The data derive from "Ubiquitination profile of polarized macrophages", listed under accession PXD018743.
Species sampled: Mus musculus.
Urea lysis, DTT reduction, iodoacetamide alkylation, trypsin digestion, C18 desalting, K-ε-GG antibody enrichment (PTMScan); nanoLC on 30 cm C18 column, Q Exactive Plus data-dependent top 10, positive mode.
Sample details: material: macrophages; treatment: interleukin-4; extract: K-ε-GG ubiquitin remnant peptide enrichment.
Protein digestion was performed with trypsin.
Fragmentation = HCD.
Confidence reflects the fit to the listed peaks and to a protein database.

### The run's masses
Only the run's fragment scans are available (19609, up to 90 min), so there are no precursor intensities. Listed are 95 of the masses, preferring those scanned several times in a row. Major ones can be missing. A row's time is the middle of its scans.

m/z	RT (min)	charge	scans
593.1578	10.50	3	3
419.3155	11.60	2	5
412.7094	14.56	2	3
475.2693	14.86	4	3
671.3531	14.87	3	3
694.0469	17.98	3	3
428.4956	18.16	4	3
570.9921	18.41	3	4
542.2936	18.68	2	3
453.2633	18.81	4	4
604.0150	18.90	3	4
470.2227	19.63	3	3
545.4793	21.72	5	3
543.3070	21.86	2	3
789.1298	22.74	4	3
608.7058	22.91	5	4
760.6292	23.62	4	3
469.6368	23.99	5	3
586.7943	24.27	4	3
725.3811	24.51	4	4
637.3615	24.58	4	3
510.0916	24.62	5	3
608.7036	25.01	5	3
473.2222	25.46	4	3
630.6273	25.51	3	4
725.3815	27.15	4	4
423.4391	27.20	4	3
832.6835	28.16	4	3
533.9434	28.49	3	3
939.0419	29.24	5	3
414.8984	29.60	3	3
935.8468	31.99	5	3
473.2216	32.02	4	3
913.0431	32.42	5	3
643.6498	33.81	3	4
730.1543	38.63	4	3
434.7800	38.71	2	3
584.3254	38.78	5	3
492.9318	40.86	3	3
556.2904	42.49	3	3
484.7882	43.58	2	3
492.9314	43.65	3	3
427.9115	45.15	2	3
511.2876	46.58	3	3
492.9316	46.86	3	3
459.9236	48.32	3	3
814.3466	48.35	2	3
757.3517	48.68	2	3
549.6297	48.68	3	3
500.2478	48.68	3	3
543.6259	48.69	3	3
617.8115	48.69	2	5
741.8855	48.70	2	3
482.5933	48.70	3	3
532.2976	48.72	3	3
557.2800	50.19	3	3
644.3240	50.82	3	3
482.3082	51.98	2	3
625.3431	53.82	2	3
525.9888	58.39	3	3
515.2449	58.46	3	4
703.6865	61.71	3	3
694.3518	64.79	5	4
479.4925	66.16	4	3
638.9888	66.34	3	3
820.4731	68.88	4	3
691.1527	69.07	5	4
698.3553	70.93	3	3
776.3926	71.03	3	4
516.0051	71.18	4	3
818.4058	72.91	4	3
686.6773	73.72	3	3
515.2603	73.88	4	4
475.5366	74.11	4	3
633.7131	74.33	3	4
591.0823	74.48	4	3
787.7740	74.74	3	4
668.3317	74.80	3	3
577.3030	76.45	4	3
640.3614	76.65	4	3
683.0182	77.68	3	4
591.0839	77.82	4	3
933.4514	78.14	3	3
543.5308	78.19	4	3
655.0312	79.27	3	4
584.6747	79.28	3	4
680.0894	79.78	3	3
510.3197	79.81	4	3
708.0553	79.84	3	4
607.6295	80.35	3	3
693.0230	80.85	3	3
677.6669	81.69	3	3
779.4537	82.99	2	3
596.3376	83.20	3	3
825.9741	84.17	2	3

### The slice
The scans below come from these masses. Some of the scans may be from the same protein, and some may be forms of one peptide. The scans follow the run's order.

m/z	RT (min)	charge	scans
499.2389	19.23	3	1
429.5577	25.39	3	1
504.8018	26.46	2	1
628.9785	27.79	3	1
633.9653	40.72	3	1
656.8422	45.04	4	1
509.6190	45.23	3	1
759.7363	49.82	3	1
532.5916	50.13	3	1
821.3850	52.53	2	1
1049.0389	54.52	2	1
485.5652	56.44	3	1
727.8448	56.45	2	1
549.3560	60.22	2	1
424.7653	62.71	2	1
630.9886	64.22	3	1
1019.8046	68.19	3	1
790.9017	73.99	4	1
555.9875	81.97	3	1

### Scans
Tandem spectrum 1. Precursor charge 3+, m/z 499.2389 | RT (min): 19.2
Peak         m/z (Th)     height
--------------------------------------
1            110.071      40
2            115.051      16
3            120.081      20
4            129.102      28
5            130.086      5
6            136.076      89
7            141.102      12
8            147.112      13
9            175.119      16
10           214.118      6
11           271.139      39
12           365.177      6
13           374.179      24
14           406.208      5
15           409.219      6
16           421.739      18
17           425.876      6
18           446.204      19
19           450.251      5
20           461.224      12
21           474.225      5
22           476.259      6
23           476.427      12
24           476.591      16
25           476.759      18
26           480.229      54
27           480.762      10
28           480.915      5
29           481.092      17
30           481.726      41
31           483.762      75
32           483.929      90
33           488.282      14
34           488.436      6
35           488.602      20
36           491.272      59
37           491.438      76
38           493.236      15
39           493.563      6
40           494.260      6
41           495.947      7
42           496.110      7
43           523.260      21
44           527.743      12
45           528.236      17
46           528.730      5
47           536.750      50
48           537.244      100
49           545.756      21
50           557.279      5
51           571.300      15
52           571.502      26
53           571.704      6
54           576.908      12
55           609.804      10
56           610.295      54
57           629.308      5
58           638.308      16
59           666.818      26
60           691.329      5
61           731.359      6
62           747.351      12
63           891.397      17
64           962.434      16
Peak identities: 110.07 = imm(H); 120.08 = imm(F); 136.08 = imm(Y); 175.12 = y1; 365.18 = y6-H2O++; 374.18 = y6++; 406.21 = b2; 409.22 = y3; 446.20 = y8++; 481.73 = y9++; 493.24 = precursor-H2O+++; 493.56 = precursor-NH3+++; 523.26 = y4; 536.75 = y10-H2O++; 537.24 = y10-NH3++; 545.76 = y10++; 610.30 = y5; 666.82 = y11++; 731.36 = b6-H2O; 747.35 = y6; 891.40 = y8; 962.43 = y9
Suggested sequence: YK[GG]QAGSHSNSFR
Chance of being right: 0.99
Other possibilities: nothing close

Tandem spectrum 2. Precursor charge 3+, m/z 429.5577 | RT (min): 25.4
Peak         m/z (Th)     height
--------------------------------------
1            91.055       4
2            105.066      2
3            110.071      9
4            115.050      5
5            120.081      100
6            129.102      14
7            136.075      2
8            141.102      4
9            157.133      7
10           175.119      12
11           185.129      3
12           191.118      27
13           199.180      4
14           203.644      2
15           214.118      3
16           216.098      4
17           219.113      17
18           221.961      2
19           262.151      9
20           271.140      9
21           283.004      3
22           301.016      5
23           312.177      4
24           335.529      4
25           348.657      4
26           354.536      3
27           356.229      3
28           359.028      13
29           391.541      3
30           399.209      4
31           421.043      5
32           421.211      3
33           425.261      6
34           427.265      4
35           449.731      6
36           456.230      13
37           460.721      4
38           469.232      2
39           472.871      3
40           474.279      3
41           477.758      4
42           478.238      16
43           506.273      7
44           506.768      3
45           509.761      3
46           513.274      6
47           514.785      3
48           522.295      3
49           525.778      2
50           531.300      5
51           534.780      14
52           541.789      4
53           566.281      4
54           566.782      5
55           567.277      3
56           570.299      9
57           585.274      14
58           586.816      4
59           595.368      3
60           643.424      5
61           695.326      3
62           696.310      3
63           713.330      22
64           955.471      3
Peak identities: 110.07 = imm(H); 120.08 = imm(F); 157.13 = internal AL-CO; 175.12 = y1; 185.13 = internal AL; 191.12 = a2; 219.11 = b2; 262.15 = y2; 348.66 = y6-NH3++; 356.23 = internal LK[GG]; 399.21 = y3; 427.27 = internal ALK[GG]; 456.23 = y4; 469.23 = y7-H2O++; 478.24 = y7++; 525.78 = y8-H2O++; 534.78 = y8++; 570.30 = y9++; 585.27 = y5; 695.33 = y6-H2O; 696.31 = y6-NH3; 713.33 = y6; 955.47 = y7
Suggested sequence: FALK[GG]QEGHSR
Chance of being right: 0.99
Other possibilities: nothing close

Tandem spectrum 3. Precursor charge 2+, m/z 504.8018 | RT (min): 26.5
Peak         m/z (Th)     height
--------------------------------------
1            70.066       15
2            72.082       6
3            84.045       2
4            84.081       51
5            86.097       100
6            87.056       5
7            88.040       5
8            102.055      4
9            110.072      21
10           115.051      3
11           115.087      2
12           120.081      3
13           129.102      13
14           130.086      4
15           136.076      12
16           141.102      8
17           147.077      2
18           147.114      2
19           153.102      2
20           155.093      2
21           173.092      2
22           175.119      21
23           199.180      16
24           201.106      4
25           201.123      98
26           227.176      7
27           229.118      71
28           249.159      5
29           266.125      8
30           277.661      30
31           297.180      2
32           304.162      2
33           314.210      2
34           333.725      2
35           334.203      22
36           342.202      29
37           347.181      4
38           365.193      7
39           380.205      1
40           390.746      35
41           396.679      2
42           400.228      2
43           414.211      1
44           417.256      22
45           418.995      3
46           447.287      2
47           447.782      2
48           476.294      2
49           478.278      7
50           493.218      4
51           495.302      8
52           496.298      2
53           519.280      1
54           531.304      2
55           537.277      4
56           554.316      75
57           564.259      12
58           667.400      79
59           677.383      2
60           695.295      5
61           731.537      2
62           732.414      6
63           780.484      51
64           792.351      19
Peak identities: 86.10 = imm(L/I); 88.04 = a1; 110.07 = imm(H); 175.12 = y1; 199.18 = internal II-CO; 201.12 = a2; 227.18 = internal II; 229.12 = b2; 314.21 = a3; 334.20 = y4++; 342.20 = b3; 380.21 = internal HK[GG]; 390.75 = y5++; 400.23 = y2-NH3; 417.26 = y2; 447.29 = y6++; 554.32 = y3; 667.40 = y4; 780.48 = y5
Suggested sequence: DIIIHK[GG]R
Chance of being right: 0.99
Other possibilities: nothing close

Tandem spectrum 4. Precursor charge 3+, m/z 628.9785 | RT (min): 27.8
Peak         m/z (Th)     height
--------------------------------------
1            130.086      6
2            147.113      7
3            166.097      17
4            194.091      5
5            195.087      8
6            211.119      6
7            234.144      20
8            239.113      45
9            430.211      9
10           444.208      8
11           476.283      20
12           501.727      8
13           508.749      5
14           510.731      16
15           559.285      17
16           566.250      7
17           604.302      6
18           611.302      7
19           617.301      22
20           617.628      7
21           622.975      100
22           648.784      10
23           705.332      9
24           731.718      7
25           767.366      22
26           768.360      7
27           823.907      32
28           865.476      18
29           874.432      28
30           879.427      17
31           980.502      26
Peak identities: 130.09 = y1-NH3; 147.11 = y1; 211.12 = a2; 234.14 = y2; 239.11 = b2; 444.21 = b8-H2O++; 476.28 = y3; 501.73 = b9-H2O++; 510.73 = b9++; 559.29 = y8++; 566.25 = b10-H2O++; 622.98 = precursor-H2O+++; 648.78 = b11++; 705.33 = b12++; 767.37 = y12++; 768.36 = b7; 823.91 = y13++; 865.48 = y6; 874.43 = y14++; 980.50 = y7
Suggested sequence: HTLSSQNHDEFLK[GG]SK
Chance of being right: 0.99
Other possibilities: nothing close

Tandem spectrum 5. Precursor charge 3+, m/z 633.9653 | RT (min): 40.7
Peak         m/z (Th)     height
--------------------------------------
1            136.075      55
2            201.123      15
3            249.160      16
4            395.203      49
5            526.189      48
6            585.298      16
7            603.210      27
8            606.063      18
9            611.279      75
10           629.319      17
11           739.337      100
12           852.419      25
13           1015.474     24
Peak identities: 136.08 = imm(Y); 395.20 = y3; 526.19 = b5-H2O; 585.30 = internal QDVK[GG]; 611.28 = y5; 629.32 = y9++; 739.34 = y6; 852.42 = y7; 1015.47 = y8
Suggested sequence: EGNQDVK[GG]YIQTDGYR
Chance of being right: 0.90
Other possibilities: nothing close

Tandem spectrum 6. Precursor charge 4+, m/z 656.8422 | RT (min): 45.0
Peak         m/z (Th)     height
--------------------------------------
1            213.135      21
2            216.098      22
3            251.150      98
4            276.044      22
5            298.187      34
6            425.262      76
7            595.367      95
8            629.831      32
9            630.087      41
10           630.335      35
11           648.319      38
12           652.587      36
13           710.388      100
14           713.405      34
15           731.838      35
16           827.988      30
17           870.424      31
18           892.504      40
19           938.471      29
Peak identities: 213.14 = y3++; 216.10 = internal SQ; 251.15 = b2; 298.19 = y5++; 425.26 = y3; 595.37 = y5; 652.59 = precursor-NH3++++; 710.39 = y6; 713.41 = b11++; 870.42 = y7
Suggested sequence: LHEQK[GG]LVQHVVSQNC[Carbamidomethyl]DGLHLR
Chance of being right: 0.90
Other possibilities: nothing close

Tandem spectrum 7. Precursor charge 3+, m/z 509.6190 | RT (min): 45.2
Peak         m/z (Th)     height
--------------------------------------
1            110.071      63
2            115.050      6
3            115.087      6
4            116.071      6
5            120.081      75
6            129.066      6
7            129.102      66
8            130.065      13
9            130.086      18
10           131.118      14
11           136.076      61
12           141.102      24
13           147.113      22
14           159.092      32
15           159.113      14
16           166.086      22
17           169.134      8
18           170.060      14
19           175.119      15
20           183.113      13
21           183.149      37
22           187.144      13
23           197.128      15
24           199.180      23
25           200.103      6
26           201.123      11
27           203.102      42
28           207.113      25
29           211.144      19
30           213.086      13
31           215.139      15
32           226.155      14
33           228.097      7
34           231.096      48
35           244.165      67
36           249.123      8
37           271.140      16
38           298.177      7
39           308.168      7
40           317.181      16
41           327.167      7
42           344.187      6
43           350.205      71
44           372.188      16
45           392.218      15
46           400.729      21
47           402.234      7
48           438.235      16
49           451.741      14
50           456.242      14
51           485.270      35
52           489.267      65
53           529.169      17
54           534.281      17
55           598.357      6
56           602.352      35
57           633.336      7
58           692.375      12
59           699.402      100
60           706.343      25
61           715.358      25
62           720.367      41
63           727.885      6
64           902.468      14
Peak identities: 129.10 = y1-H2O; 130.09 = y1-NH3; 147.11 = y1; 203.10 = a2; 213.09 = b2-H2O; 226.16 = y2-H2O; 231.10 = b2; 244.17 = y2; 298.18 = y3-NH3; 350.21 = y7++; 402.23 = y4; 456.24 = internal PLSSA; 485.27 = internal ELK[GG]; 489.27 = y5; 598.36 = internal LK[GG]EI; 602.35 = y6; 633.34 = b11-H2O++; 699.40 = y7; 715.36 = b5
Suggested sequence: TELK[GG]EIPLSSAPK
Chance of being right: 0.99
Other possibilities: nothing close

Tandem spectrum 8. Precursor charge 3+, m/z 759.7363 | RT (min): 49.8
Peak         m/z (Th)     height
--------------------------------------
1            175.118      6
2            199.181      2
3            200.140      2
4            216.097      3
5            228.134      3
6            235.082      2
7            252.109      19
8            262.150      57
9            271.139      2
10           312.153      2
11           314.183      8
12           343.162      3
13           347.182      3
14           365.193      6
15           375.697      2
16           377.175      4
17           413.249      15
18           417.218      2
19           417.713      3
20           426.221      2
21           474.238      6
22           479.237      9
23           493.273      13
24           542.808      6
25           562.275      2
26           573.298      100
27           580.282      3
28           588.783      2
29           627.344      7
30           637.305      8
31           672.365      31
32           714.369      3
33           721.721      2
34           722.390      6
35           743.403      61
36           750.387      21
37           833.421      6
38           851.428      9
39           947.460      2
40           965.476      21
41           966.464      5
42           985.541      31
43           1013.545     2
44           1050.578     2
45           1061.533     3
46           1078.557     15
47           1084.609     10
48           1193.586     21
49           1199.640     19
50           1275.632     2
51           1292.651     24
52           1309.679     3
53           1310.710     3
Peak identities: 175.12 = y1; 200.14 = internal NI-CO; 216.10 = internal NT; 228.13 = internal NI; 235.08 = b2-NH3; 252.11 = b2; 262.15 = y2; 312.15 = internal PVD; 314.18 = internal K[GG]A; 343.16 = internal NID; 347.18 = b3-H2O; 365.19 = b3; 375.70 = b7++; 377.18 = y3; 413.25 = internal VK[GG]A; 417.22 = b8-H2O++; 426.22 = b8++; 474.24 = b9-H2O++; 479.24 = b4; 493.27 = y8++; 542.81 = y9++; 562.28 = b5-H2O; 573.30 = y5; 580.28 = b5; 588.78 = b11-NH3++; 637.31 = b6; 672.37 = y6; 722.39 = a7; 743.40 = y7; 750.39 = b7; 833.42 = b8-H2O; 851.43 = b8; 947.46 = b9-H2O; 965.48 = b9; 985.54 = y8; 1013.55 = y18++; 1061.53 = b10-NH3; 1078.56 = b10; 1084.61 = y9; 1193.59 = b11; 1199.64 = y10; 1275.63 = b12-NH3; 1292.65 = b12
Suggested sequence: HNINTGLTNIDVK[GG]AVPVDSR
Chance of being right: 0.99
Other possibilities: nothing close

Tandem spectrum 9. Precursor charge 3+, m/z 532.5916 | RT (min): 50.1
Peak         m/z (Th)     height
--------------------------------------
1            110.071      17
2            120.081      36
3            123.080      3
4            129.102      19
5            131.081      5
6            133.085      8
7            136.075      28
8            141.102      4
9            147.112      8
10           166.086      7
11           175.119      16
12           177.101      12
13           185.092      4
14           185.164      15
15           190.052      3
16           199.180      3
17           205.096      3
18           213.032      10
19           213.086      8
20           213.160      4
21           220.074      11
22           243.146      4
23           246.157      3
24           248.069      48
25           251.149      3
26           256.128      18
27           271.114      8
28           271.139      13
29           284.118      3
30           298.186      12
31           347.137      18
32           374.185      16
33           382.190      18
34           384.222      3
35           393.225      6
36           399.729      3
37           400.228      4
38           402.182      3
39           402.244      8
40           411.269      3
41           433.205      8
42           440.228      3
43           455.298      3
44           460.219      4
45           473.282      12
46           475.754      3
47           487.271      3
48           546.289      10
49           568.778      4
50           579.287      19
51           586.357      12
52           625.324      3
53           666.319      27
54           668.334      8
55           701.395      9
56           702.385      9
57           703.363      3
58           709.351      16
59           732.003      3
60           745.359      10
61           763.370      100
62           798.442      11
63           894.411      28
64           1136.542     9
Peak identities: 120.08 = imm(F); 175.12 = y1; 185.09 = internal PS; 185.16 = internal VI-CO; 213.16 = internal VI; 220.07 = a2; 246.16 = y2; 248.07 = b2; 347.14 = b3; 374.19 = internal K[GG]M; 382.19 = y7++; 393.23 = y3; 455.30 = internal VIK[GG]; 460.22 = b4; 487.27 = internal IK[GG]M; 568.78 = y9++; 579.29 = y5; 625.32 = y10++; 666.32 = y6; 745.36 = y7-H2O; 763.37 = y7; 894.41 = y8; 1136.54 = y9
Suggested sequence: SC[Carbamidomethyl]VIK[GG]MPSGEFAR
Chance of being right: 0.99
Other possibilities: nothing close

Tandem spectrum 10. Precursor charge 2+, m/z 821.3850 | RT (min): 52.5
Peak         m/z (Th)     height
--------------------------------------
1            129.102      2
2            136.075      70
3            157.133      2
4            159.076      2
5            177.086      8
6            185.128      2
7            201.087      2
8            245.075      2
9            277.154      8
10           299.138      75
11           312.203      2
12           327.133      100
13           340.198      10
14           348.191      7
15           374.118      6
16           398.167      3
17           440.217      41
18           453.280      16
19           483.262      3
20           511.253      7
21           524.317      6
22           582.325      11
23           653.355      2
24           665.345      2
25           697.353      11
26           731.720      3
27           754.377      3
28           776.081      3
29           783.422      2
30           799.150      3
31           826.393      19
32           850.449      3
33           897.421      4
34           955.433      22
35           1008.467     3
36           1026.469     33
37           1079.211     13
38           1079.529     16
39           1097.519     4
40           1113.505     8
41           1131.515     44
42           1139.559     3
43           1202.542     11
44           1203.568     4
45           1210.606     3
Peak identities: 136.08 = imm(Y); 157.13 = internal LA-CO; 159.08 = y2-H2O; 177.09 = y2; 185.13 = internal LA; 201.09 = internal EA; 245.08 = internal ED; 277.15 = internal YL; 299.14 = a2; 312.20 = internal PK[GG]-CO; 327.13 = b2; 340.20 = internal PK[GG]; 348.19 = internal YLA; 374.12 = internal EDE; 440.22 = b3; 453.28 = internal PK[GG]I; 483.26 = a4; 511.25 = b4; 524.32 = internal LAPK[GG]; 582.33 = internal PK[GG]IE; 697.35 = internal PK[GG]IED; 826.39 = internal PK[GG]IEDE; 850.45 = b6; 1113.51 = y9-H2O; 1131.52 = y9; 1202.54 = y10
Suggested sequence: YYLAPK[GG]IEDEEAS
Chance of being right: 0.90
Other possibilities: nothing close

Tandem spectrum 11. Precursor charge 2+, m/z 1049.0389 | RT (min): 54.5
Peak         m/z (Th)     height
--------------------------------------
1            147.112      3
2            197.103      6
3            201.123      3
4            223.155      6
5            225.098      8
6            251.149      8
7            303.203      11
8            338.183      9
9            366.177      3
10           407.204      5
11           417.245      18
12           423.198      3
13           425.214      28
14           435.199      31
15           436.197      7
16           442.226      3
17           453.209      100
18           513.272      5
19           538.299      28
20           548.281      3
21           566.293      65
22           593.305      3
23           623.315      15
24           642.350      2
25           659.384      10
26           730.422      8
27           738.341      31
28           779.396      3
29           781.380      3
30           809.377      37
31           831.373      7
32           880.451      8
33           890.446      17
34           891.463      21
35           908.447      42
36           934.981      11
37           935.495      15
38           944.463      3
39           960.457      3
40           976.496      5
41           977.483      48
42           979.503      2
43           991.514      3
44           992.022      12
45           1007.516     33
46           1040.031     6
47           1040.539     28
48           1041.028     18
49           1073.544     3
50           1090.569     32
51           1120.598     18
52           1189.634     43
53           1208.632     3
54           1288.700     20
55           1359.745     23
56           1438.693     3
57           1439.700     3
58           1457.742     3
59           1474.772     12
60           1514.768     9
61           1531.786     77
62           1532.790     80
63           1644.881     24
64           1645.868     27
Peak identities: 147.11 = y1; 197.10 = internal SH-CO; 201.12 = a2; 223.16 = internal HI-CO; 225.10 = internal SH; 251.15 = internal HI; 303.20 = y3; 338.18 = internal LSH; 417.25 = y4; 423.20 = internal HIGD; 425.21 = a4; 435.20 = b4-H2O; 453.21 = b4; 538.30 = a5; 548.28 = b5-H2O; 566.29 = b5; 623.32 = b6; 642.35 = y5-NH3; 659.38 = y5; 730.42 = y6; 738.34 = b7; 781.38 = a8; 809.38 = b8; 880.45 = a9; 890.45 = y7; 891.46 = y16++; 908.45 = b9; 934.98 = y17++; 960.46 = y8-NH3; 977.48 = y8; 1007.52 = b10; 1040.03 = precursor-H2O++; 1040.54 = precursor-NH3++; 1073.54 = y9-NH3; 1090.57 = y9; 1120.60 = b11; 1189.63 = y10; 1288.70 = y11; 1359.75 = y12; 1438.69 = b14; 1439.70 = b14 iso1; 1457.74 = y13-NH3; 1474.77 = y13; 1514.77 = y14-NH3; 1531.79 = y14; 1532.79 = y14 iso1; 1644.88 = y15
Suggested sequence: DLSHIGDAVVISC[Carbamidomethyl]AK[GG]NGVK
Chance of being right: 0.99
Other possibilities: nothing close

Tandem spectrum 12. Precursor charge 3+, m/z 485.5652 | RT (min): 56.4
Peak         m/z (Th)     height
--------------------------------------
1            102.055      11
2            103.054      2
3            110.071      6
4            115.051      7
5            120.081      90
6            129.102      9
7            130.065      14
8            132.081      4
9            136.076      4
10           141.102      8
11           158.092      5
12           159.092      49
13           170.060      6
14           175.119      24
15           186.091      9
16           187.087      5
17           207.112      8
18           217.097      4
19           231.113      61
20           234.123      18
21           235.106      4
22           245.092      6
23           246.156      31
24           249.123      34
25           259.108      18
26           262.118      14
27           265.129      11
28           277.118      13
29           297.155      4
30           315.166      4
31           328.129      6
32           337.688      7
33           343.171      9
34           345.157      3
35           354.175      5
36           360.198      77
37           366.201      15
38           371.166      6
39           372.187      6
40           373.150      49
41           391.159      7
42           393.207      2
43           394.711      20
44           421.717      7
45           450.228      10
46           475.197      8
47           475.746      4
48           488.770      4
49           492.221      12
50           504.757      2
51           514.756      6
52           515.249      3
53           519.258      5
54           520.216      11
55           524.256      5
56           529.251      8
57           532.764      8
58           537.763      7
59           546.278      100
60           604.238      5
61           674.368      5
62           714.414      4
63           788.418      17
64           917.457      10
Peak identities: 102.06 = a1; 120.08 = imm(F); 158.09 = y1-NH3; 159.09 = imm(W); 175.12 = y1; 234.12 = internal FN-CO; 246.16 = y2; 249.12 = a2; 259.11 = b2-H2O; 262.12 = internal FN; 265.13 = y4-NH3++; 277.12 = b2; 343.17 = y3-NH3; 354.18 = internal EK[GG]-H2O; 360.20 = y3; 372.19 = internal EK[GG]; 373.15 = b3-H2O; 391.16 = b3; 394.71 = y5++; 450.23 = y6-H2O++; 519.26 = internal FEK[GG]; 520.22 = b4-H2O; 524.26 = y7-NH3++; 529.25 = y4-NH3; 532.76 = y7++; 546.28 = y4; 788.42 = y5; 917.46 = y6
Suggested sequence: EFNFEK[GG]WNAR
Chance of being right: 0.99
Other possibilities: nothing close

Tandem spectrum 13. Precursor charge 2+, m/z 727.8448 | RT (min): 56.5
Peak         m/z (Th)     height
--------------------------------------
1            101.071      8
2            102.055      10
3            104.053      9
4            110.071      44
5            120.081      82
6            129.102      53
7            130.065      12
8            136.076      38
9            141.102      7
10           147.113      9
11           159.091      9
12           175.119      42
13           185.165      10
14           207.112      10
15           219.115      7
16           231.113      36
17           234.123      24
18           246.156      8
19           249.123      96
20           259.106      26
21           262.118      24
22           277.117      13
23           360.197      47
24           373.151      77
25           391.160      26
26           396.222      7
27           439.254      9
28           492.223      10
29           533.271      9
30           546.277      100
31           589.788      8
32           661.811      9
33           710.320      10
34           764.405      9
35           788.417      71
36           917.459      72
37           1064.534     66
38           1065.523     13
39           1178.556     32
The same neutral mass as scan 12, in a different charge state and at about the same time. Recurring here: that scan's b2, b3, y1, y2, y3, y4, y5 and y6.
Peak identities: 102.06 = a1; 120.08 = imm(F); 159.09 = imm(W); 175.12 = y1; 234.12 = internal FN-CO; 246.16 = y2; 249.12 = a2; 259.11 = b2-H2O; 262.12 = internal FN; 277.12 = b2; 360.20 = y3; 373.15 = b3-H2O; 391.16 = b3; 546.28 = y4; 589.79 = y8++; 788.42 = y5; 917.46 = y6; 1064.53 = y7; 1178.56 = y8
Suggested sequence: EFNFEK[GG]WNAR
Chance of being right: 0.99
Other possibilities: nothing close

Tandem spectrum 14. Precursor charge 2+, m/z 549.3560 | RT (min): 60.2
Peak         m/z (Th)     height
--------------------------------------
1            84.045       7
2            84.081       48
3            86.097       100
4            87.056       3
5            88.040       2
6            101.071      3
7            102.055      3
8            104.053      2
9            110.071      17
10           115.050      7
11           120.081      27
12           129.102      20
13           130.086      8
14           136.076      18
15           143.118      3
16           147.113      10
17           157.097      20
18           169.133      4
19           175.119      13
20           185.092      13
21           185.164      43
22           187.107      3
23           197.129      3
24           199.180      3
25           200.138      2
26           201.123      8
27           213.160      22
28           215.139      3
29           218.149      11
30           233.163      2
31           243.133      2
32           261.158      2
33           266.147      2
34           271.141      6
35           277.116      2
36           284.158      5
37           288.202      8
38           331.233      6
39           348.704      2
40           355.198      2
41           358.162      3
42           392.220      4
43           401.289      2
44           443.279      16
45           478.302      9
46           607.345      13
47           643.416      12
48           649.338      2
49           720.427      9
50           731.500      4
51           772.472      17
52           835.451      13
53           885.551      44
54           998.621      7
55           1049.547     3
Peak identities: 84.05 = imm(E-H2O); 86.10 = imm(L/I); 102.06 = imm(E); 175.12 = y1; 185.16 = a2; 213.16 = b2; 215.14 = internal LE-CO; 243.13 = internal LE; 288.20 = y2; 401.29 = y3; 443.28 = y6++; 643.42 = y4; 772.47 = y5; 885.55 = y6; 998.62 = y7
Suggested sequence: VLLEK[GG]LLR
Chance of being right: 0.99
Other possibilities: nothing close

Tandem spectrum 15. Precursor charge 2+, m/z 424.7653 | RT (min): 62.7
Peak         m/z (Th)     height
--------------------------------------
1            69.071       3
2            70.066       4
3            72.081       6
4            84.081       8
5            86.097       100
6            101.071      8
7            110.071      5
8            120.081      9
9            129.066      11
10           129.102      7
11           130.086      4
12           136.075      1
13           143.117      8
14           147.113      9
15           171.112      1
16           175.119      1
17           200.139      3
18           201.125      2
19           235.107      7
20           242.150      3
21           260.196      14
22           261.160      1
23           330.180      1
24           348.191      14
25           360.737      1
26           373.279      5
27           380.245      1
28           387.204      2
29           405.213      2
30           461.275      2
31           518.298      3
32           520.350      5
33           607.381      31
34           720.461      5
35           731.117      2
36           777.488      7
Peak identities: 84.08 = imm(K-NH3); 86.10 = imm(L/I); 101.07 = a2; 120.08 = imm(F); 129.07 = b2; 129.10 = y1-H2O; 130.09 = y1-NH3; 143.12 = internal GI-CO; 147.11 = y1; 171.11 = internal GI; 201.13 = internal IS; 235.11 = internal SF; 242.15 = b3; 260.20 = y2; 261.16 = internal FI; 330.18 = internal ISF-H2O; 348.19 = internal ISF; 360.74 = y6++; 373.28 = y3; 380.25 = y7-H2O++; 405.21 = internal GISF; 461.28 = internal ISFI; 520.35 = y4; 607.38 = y5; 720.46 = y6; 777.49 = y7
Suggested sequence: AGISFIIK
Chance of being right: 0.99
Other possibilities: nothing close

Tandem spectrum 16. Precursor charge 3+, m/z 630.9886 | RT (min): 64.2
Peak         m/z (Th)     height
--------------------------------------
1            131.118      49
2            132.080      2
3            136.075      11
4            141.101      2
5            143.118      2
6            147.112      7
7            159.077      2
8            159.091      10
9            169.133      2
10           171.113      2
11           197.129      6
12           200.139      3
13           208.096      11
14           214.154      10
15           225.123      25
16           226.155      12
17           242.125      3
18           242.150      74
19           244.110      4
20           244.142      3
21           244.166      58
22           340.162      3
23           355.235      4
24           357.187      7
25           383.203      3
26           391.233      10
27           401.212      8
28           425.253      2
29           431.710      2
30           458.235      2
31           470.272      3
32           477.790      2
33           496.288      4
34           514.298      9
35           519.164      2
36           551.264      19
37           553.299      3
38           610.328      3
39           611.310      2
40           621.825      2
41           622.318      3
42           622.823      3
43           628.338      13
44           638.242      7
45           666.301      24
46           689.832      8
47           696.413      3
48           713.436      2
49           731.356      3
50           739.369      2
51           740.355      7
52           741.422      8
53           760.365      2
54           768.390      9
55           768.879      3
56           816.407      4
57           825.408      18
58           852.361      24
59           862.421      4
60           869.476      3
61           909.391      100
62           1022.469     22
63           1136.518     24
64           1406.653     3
Peak identities: 143.12 = internal LG-CO; 147.11 = y1; 159.08 = internal GT; 159.09 = imm(W); 171.11 = internal LG; 214.15 = a2; 225.12 = b2-NH3; 226.16 = y2-H2O; 242.15 = b2; 244.11 = internal GW; 244.17 = y2; 355.24 = b3; 357.19 = internal K[GG]N; 383.20 = internal GTK[GG]-H2O; 391.23 = y3; 401.21 = internal GTK[GG]; 458.24 = internal TK[GG]N; 470.27 = internal K[GG]NI; 514.30 = internal LGTK[GG]; 519.16 = internal GWDC[Carbamidomethyl]; 551.26 = y4; 689.83 = y10++; 731.36 = y11-H2O++; 740.36 = y11++; 816.41 = y13-H2O++; 825.41 = y13++; 869.48 = b7; 909.39 = y7; 1022.47 = y8; 1136.52 = y9
Suggested sequence: LQLGTK[GG]NIGWDC[Carbamidomethyl]FPK
Chance of being right: 0.99
Other possibilities: nothing close

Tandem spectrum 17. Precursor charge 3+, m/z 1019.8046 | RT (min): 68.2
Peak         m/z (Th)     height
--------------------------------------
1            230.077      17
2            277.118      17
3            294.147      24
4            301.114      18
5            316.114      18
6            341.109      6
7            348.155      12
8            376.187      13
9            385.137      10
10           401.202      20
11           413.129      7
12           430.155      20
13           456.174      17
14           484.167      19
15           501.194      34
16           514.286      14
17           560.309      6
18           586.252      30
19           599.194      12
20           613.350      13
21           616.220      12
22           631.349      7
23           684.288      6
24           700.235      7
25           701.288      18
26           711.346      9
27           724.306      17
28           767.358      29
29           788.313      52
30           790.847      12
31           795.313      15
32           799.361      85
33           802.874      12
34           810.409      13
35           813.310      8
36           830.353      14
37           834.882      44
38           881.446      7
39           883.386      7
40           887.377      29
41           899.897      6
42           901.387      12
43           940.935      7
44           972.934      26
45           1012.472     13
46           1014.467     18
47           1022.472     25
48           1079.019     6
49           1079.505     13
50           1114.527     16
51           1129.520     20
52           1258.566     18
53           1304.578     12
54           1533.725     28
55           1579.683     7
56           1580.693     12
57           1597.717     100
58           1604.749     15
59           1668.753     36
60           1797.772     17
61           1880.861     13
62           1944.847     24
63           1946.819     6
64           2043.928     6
Peak identities: 230.08 = internal DN; 277.12 = y2-NH3; 294.15 = y2; 301.11 = internal DNA; 316.11 = b3; 348.16 = internal FEA; 376.19 = internal VFE; 401.20 = internal ADTL; 413.13 = b4-NH3; 430.16 = b4; 484.17 = b5-NH3; 501.19 = b5; 586.25 = y4; 599.19 = b6-NH3; 616.22 = b6; 700.24 = b7-NH3; 701.29 = y5; 711.35 = internal PNQEK[GG]; 767.36 = y12-CH4SO++; 788.31 = y6; 790.85 = y12-NH3++; 799.36 = y12++; 810.41 = internal PNQEK[GG]V; 830.35 = b8; 834.88 = y13++; 883.39 = b9-H2O; 887.38 = y7; 901.39 = b9; 940.94 = y15-CH4SO++; 972.93 = y15++; 1014.47 = b10; 1022.47 = y16++; 1079.02 = y17++; 1114.53 = y18++; 1129.52 = y8; 1258.57 = y9; 1533.73 = y12-CH4SO; 1580.69 = y12-NH3; 1597.72 = y12; 1604.75 = y13-CH4SO; 1668.75 = y13; 1797.77 = y14; 1880.86 = y15-CH4SO; 1944.85 = y15; 2043.93 = y16
Suggested sequence: AEDNADTLALVFEAPNQEK[GG]VSDYEM[Oxidation]K
Chance of being right: 0.99
Other possibilities: nothing close

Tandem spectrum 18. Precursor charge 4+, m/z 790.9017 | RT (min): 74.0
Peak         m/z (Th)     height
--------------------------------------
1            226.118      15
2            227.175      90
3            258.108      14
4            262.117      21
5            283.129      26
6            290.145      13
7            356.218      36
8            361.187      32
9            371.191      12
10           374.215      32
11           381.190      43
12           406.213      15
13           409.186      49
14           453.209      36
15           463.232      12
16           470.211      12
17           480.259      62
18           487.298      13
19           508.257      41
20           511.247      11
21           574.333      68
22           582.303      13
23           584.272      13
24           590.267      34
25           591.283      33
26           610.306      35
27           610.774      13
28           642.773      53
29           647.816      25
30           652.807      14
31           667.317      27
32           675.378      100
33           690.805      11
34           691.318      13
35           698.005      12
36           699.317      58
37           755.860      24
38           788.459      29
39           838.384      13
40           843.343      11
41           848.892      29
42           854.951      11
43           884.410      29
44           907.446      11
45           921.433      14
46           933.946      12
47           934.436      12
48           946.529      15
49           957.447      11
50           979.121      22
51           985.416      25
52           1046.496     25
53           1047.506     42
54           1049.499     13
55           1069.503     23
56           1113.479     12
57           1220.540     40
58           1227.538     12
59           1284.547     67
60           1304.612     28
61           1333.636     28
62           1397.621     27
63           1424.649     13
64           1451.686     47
Peak identities: 371.19 = internal IQE; 374.22 = y3; 487.30 = y4; 574.33 = y5; 582.30 = y11-NH3++; 652.81 = b11++; 675.38 = y6; 788.46 = y7; 934.44 = b8; 946.53 = y9; 1047.51 = b9; 1304.61 = b11; 1451.69 = b12
Suggested sequence: SLEEGRDFIQEFPK[GG]STAYSALTSIAQR via the M+2 peak
Chance of being right: 0.90
Other possibilities: nothing close

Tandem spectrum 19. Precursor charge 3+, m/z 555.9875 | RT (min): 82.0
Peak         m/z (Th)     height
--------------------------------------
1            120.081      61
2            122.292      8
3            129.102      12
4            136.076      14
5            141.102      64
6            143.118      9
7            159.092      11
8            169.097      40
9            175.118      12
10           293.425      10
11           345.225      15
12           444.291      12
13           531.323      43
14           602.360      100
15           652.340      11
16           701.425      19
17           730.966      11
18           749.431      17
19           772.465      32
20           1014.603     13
Peak identities: 141.10 = a2; 159.09 = imm(W); 169.10 = b2; 175.12 = y1; 345.23 = y3; 444.29 = y4; 531.32 = y5; 602.36 = y6; 652.34 = b6; 701.43 = y7; 749.43 = y13++; 772.47 = y8; 1014.60 = y9
Suggested sequence: APPTWVK[GG]AVASVLGR
Chance of being right: 0.99
Other possibilities: nothing close

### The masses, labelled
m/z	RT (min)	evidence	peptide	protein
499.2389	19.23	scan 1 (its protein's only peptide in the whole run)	YK[GG]QAGSHSNSFR	Ptpra (rests on one peptide)
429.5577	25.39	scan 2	FALK[GG]QEGHSR	Mtm1
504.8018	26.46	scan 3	DIIIHK[GG]R	Ms4a7
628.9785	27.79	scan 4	HTLSSQNHDEFLK[GG]SK	Cyp4f37
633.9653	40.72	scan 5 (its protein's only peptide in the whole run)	EGNQDVK[GG]YIQTDGYR	Uhmk1 (rests on one peptide)
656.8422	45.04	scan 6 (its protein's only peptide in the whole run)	LHEQK[GG]LVQHVVSQNC[Carbamidomethyl]DGLHLR	Sirt7 (rests on one peptide)
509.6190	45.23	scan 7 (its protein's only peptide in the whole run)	TELK[GG]EIPLSSAPK	Sys1 (rests on one peptide)
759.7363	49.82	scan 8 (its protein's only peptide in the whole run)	HNINTGLTNIDVK[GG]AVPVDSR	Flvcr1 (rests on one peptide)
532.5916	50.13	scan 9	SC[Carbamidomethyl]VIK[GG]MPSGEFAR	Pcna
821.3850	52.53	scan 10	YYLAPK[GG]IEDEEAS	Pcna
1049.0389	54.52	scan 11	DLSHIGDAVVISC[Carbamidomethyl]AK[GG]NGVK	Pcna
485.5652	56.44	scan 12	EFNFEK[GG]WNAR	Gtf2i
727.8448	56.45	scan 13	EFNFEK[GG]WNAR	Gtf2i
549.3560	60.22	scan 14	VLLEK[GG]LLR	Far1
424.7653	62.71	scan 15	AGISFIIK	Gtf2i
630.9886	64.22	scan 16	LQLGTK[GG]NIGWDC[Carbamidomethyl]FPK	Ms4a7
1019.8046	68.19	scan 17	AEDNADTLALVFEAPNQEK[GG]VSDYEM[Oxidation]K	Pcna
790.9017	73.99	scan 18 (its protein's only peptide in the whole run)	SLEEGRDFIQEFPK[GG]STAYSALTSIAQR via the M+2 peak	Nubp2 (rests on one peptide)
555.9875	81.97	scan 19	APPTWVK[GG]AVASVLGR	Abhd4

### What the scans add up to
- Scans 3 and 16: 2 peptides of Membrane-spanning 4-domains, subfamily A, member 7 (Ms4a7, E9Q9V5). These scans cover residues 36-57 of its 267 residues.
- Scans 9, 10, 11 and 17: 4 peptides of Proliferating cell nuclear antigen (Pcna, P17918). These scans cover residues 92-117, 134-146, 150-168 and 249-261 of its 261 residues.
- Scans 12, 13 and 15: 2 peptides of General transcription factor II-I (Gtf2i, Q9ESZ8). These scans cover residues 178-185 and 348-357 of its 998 residues.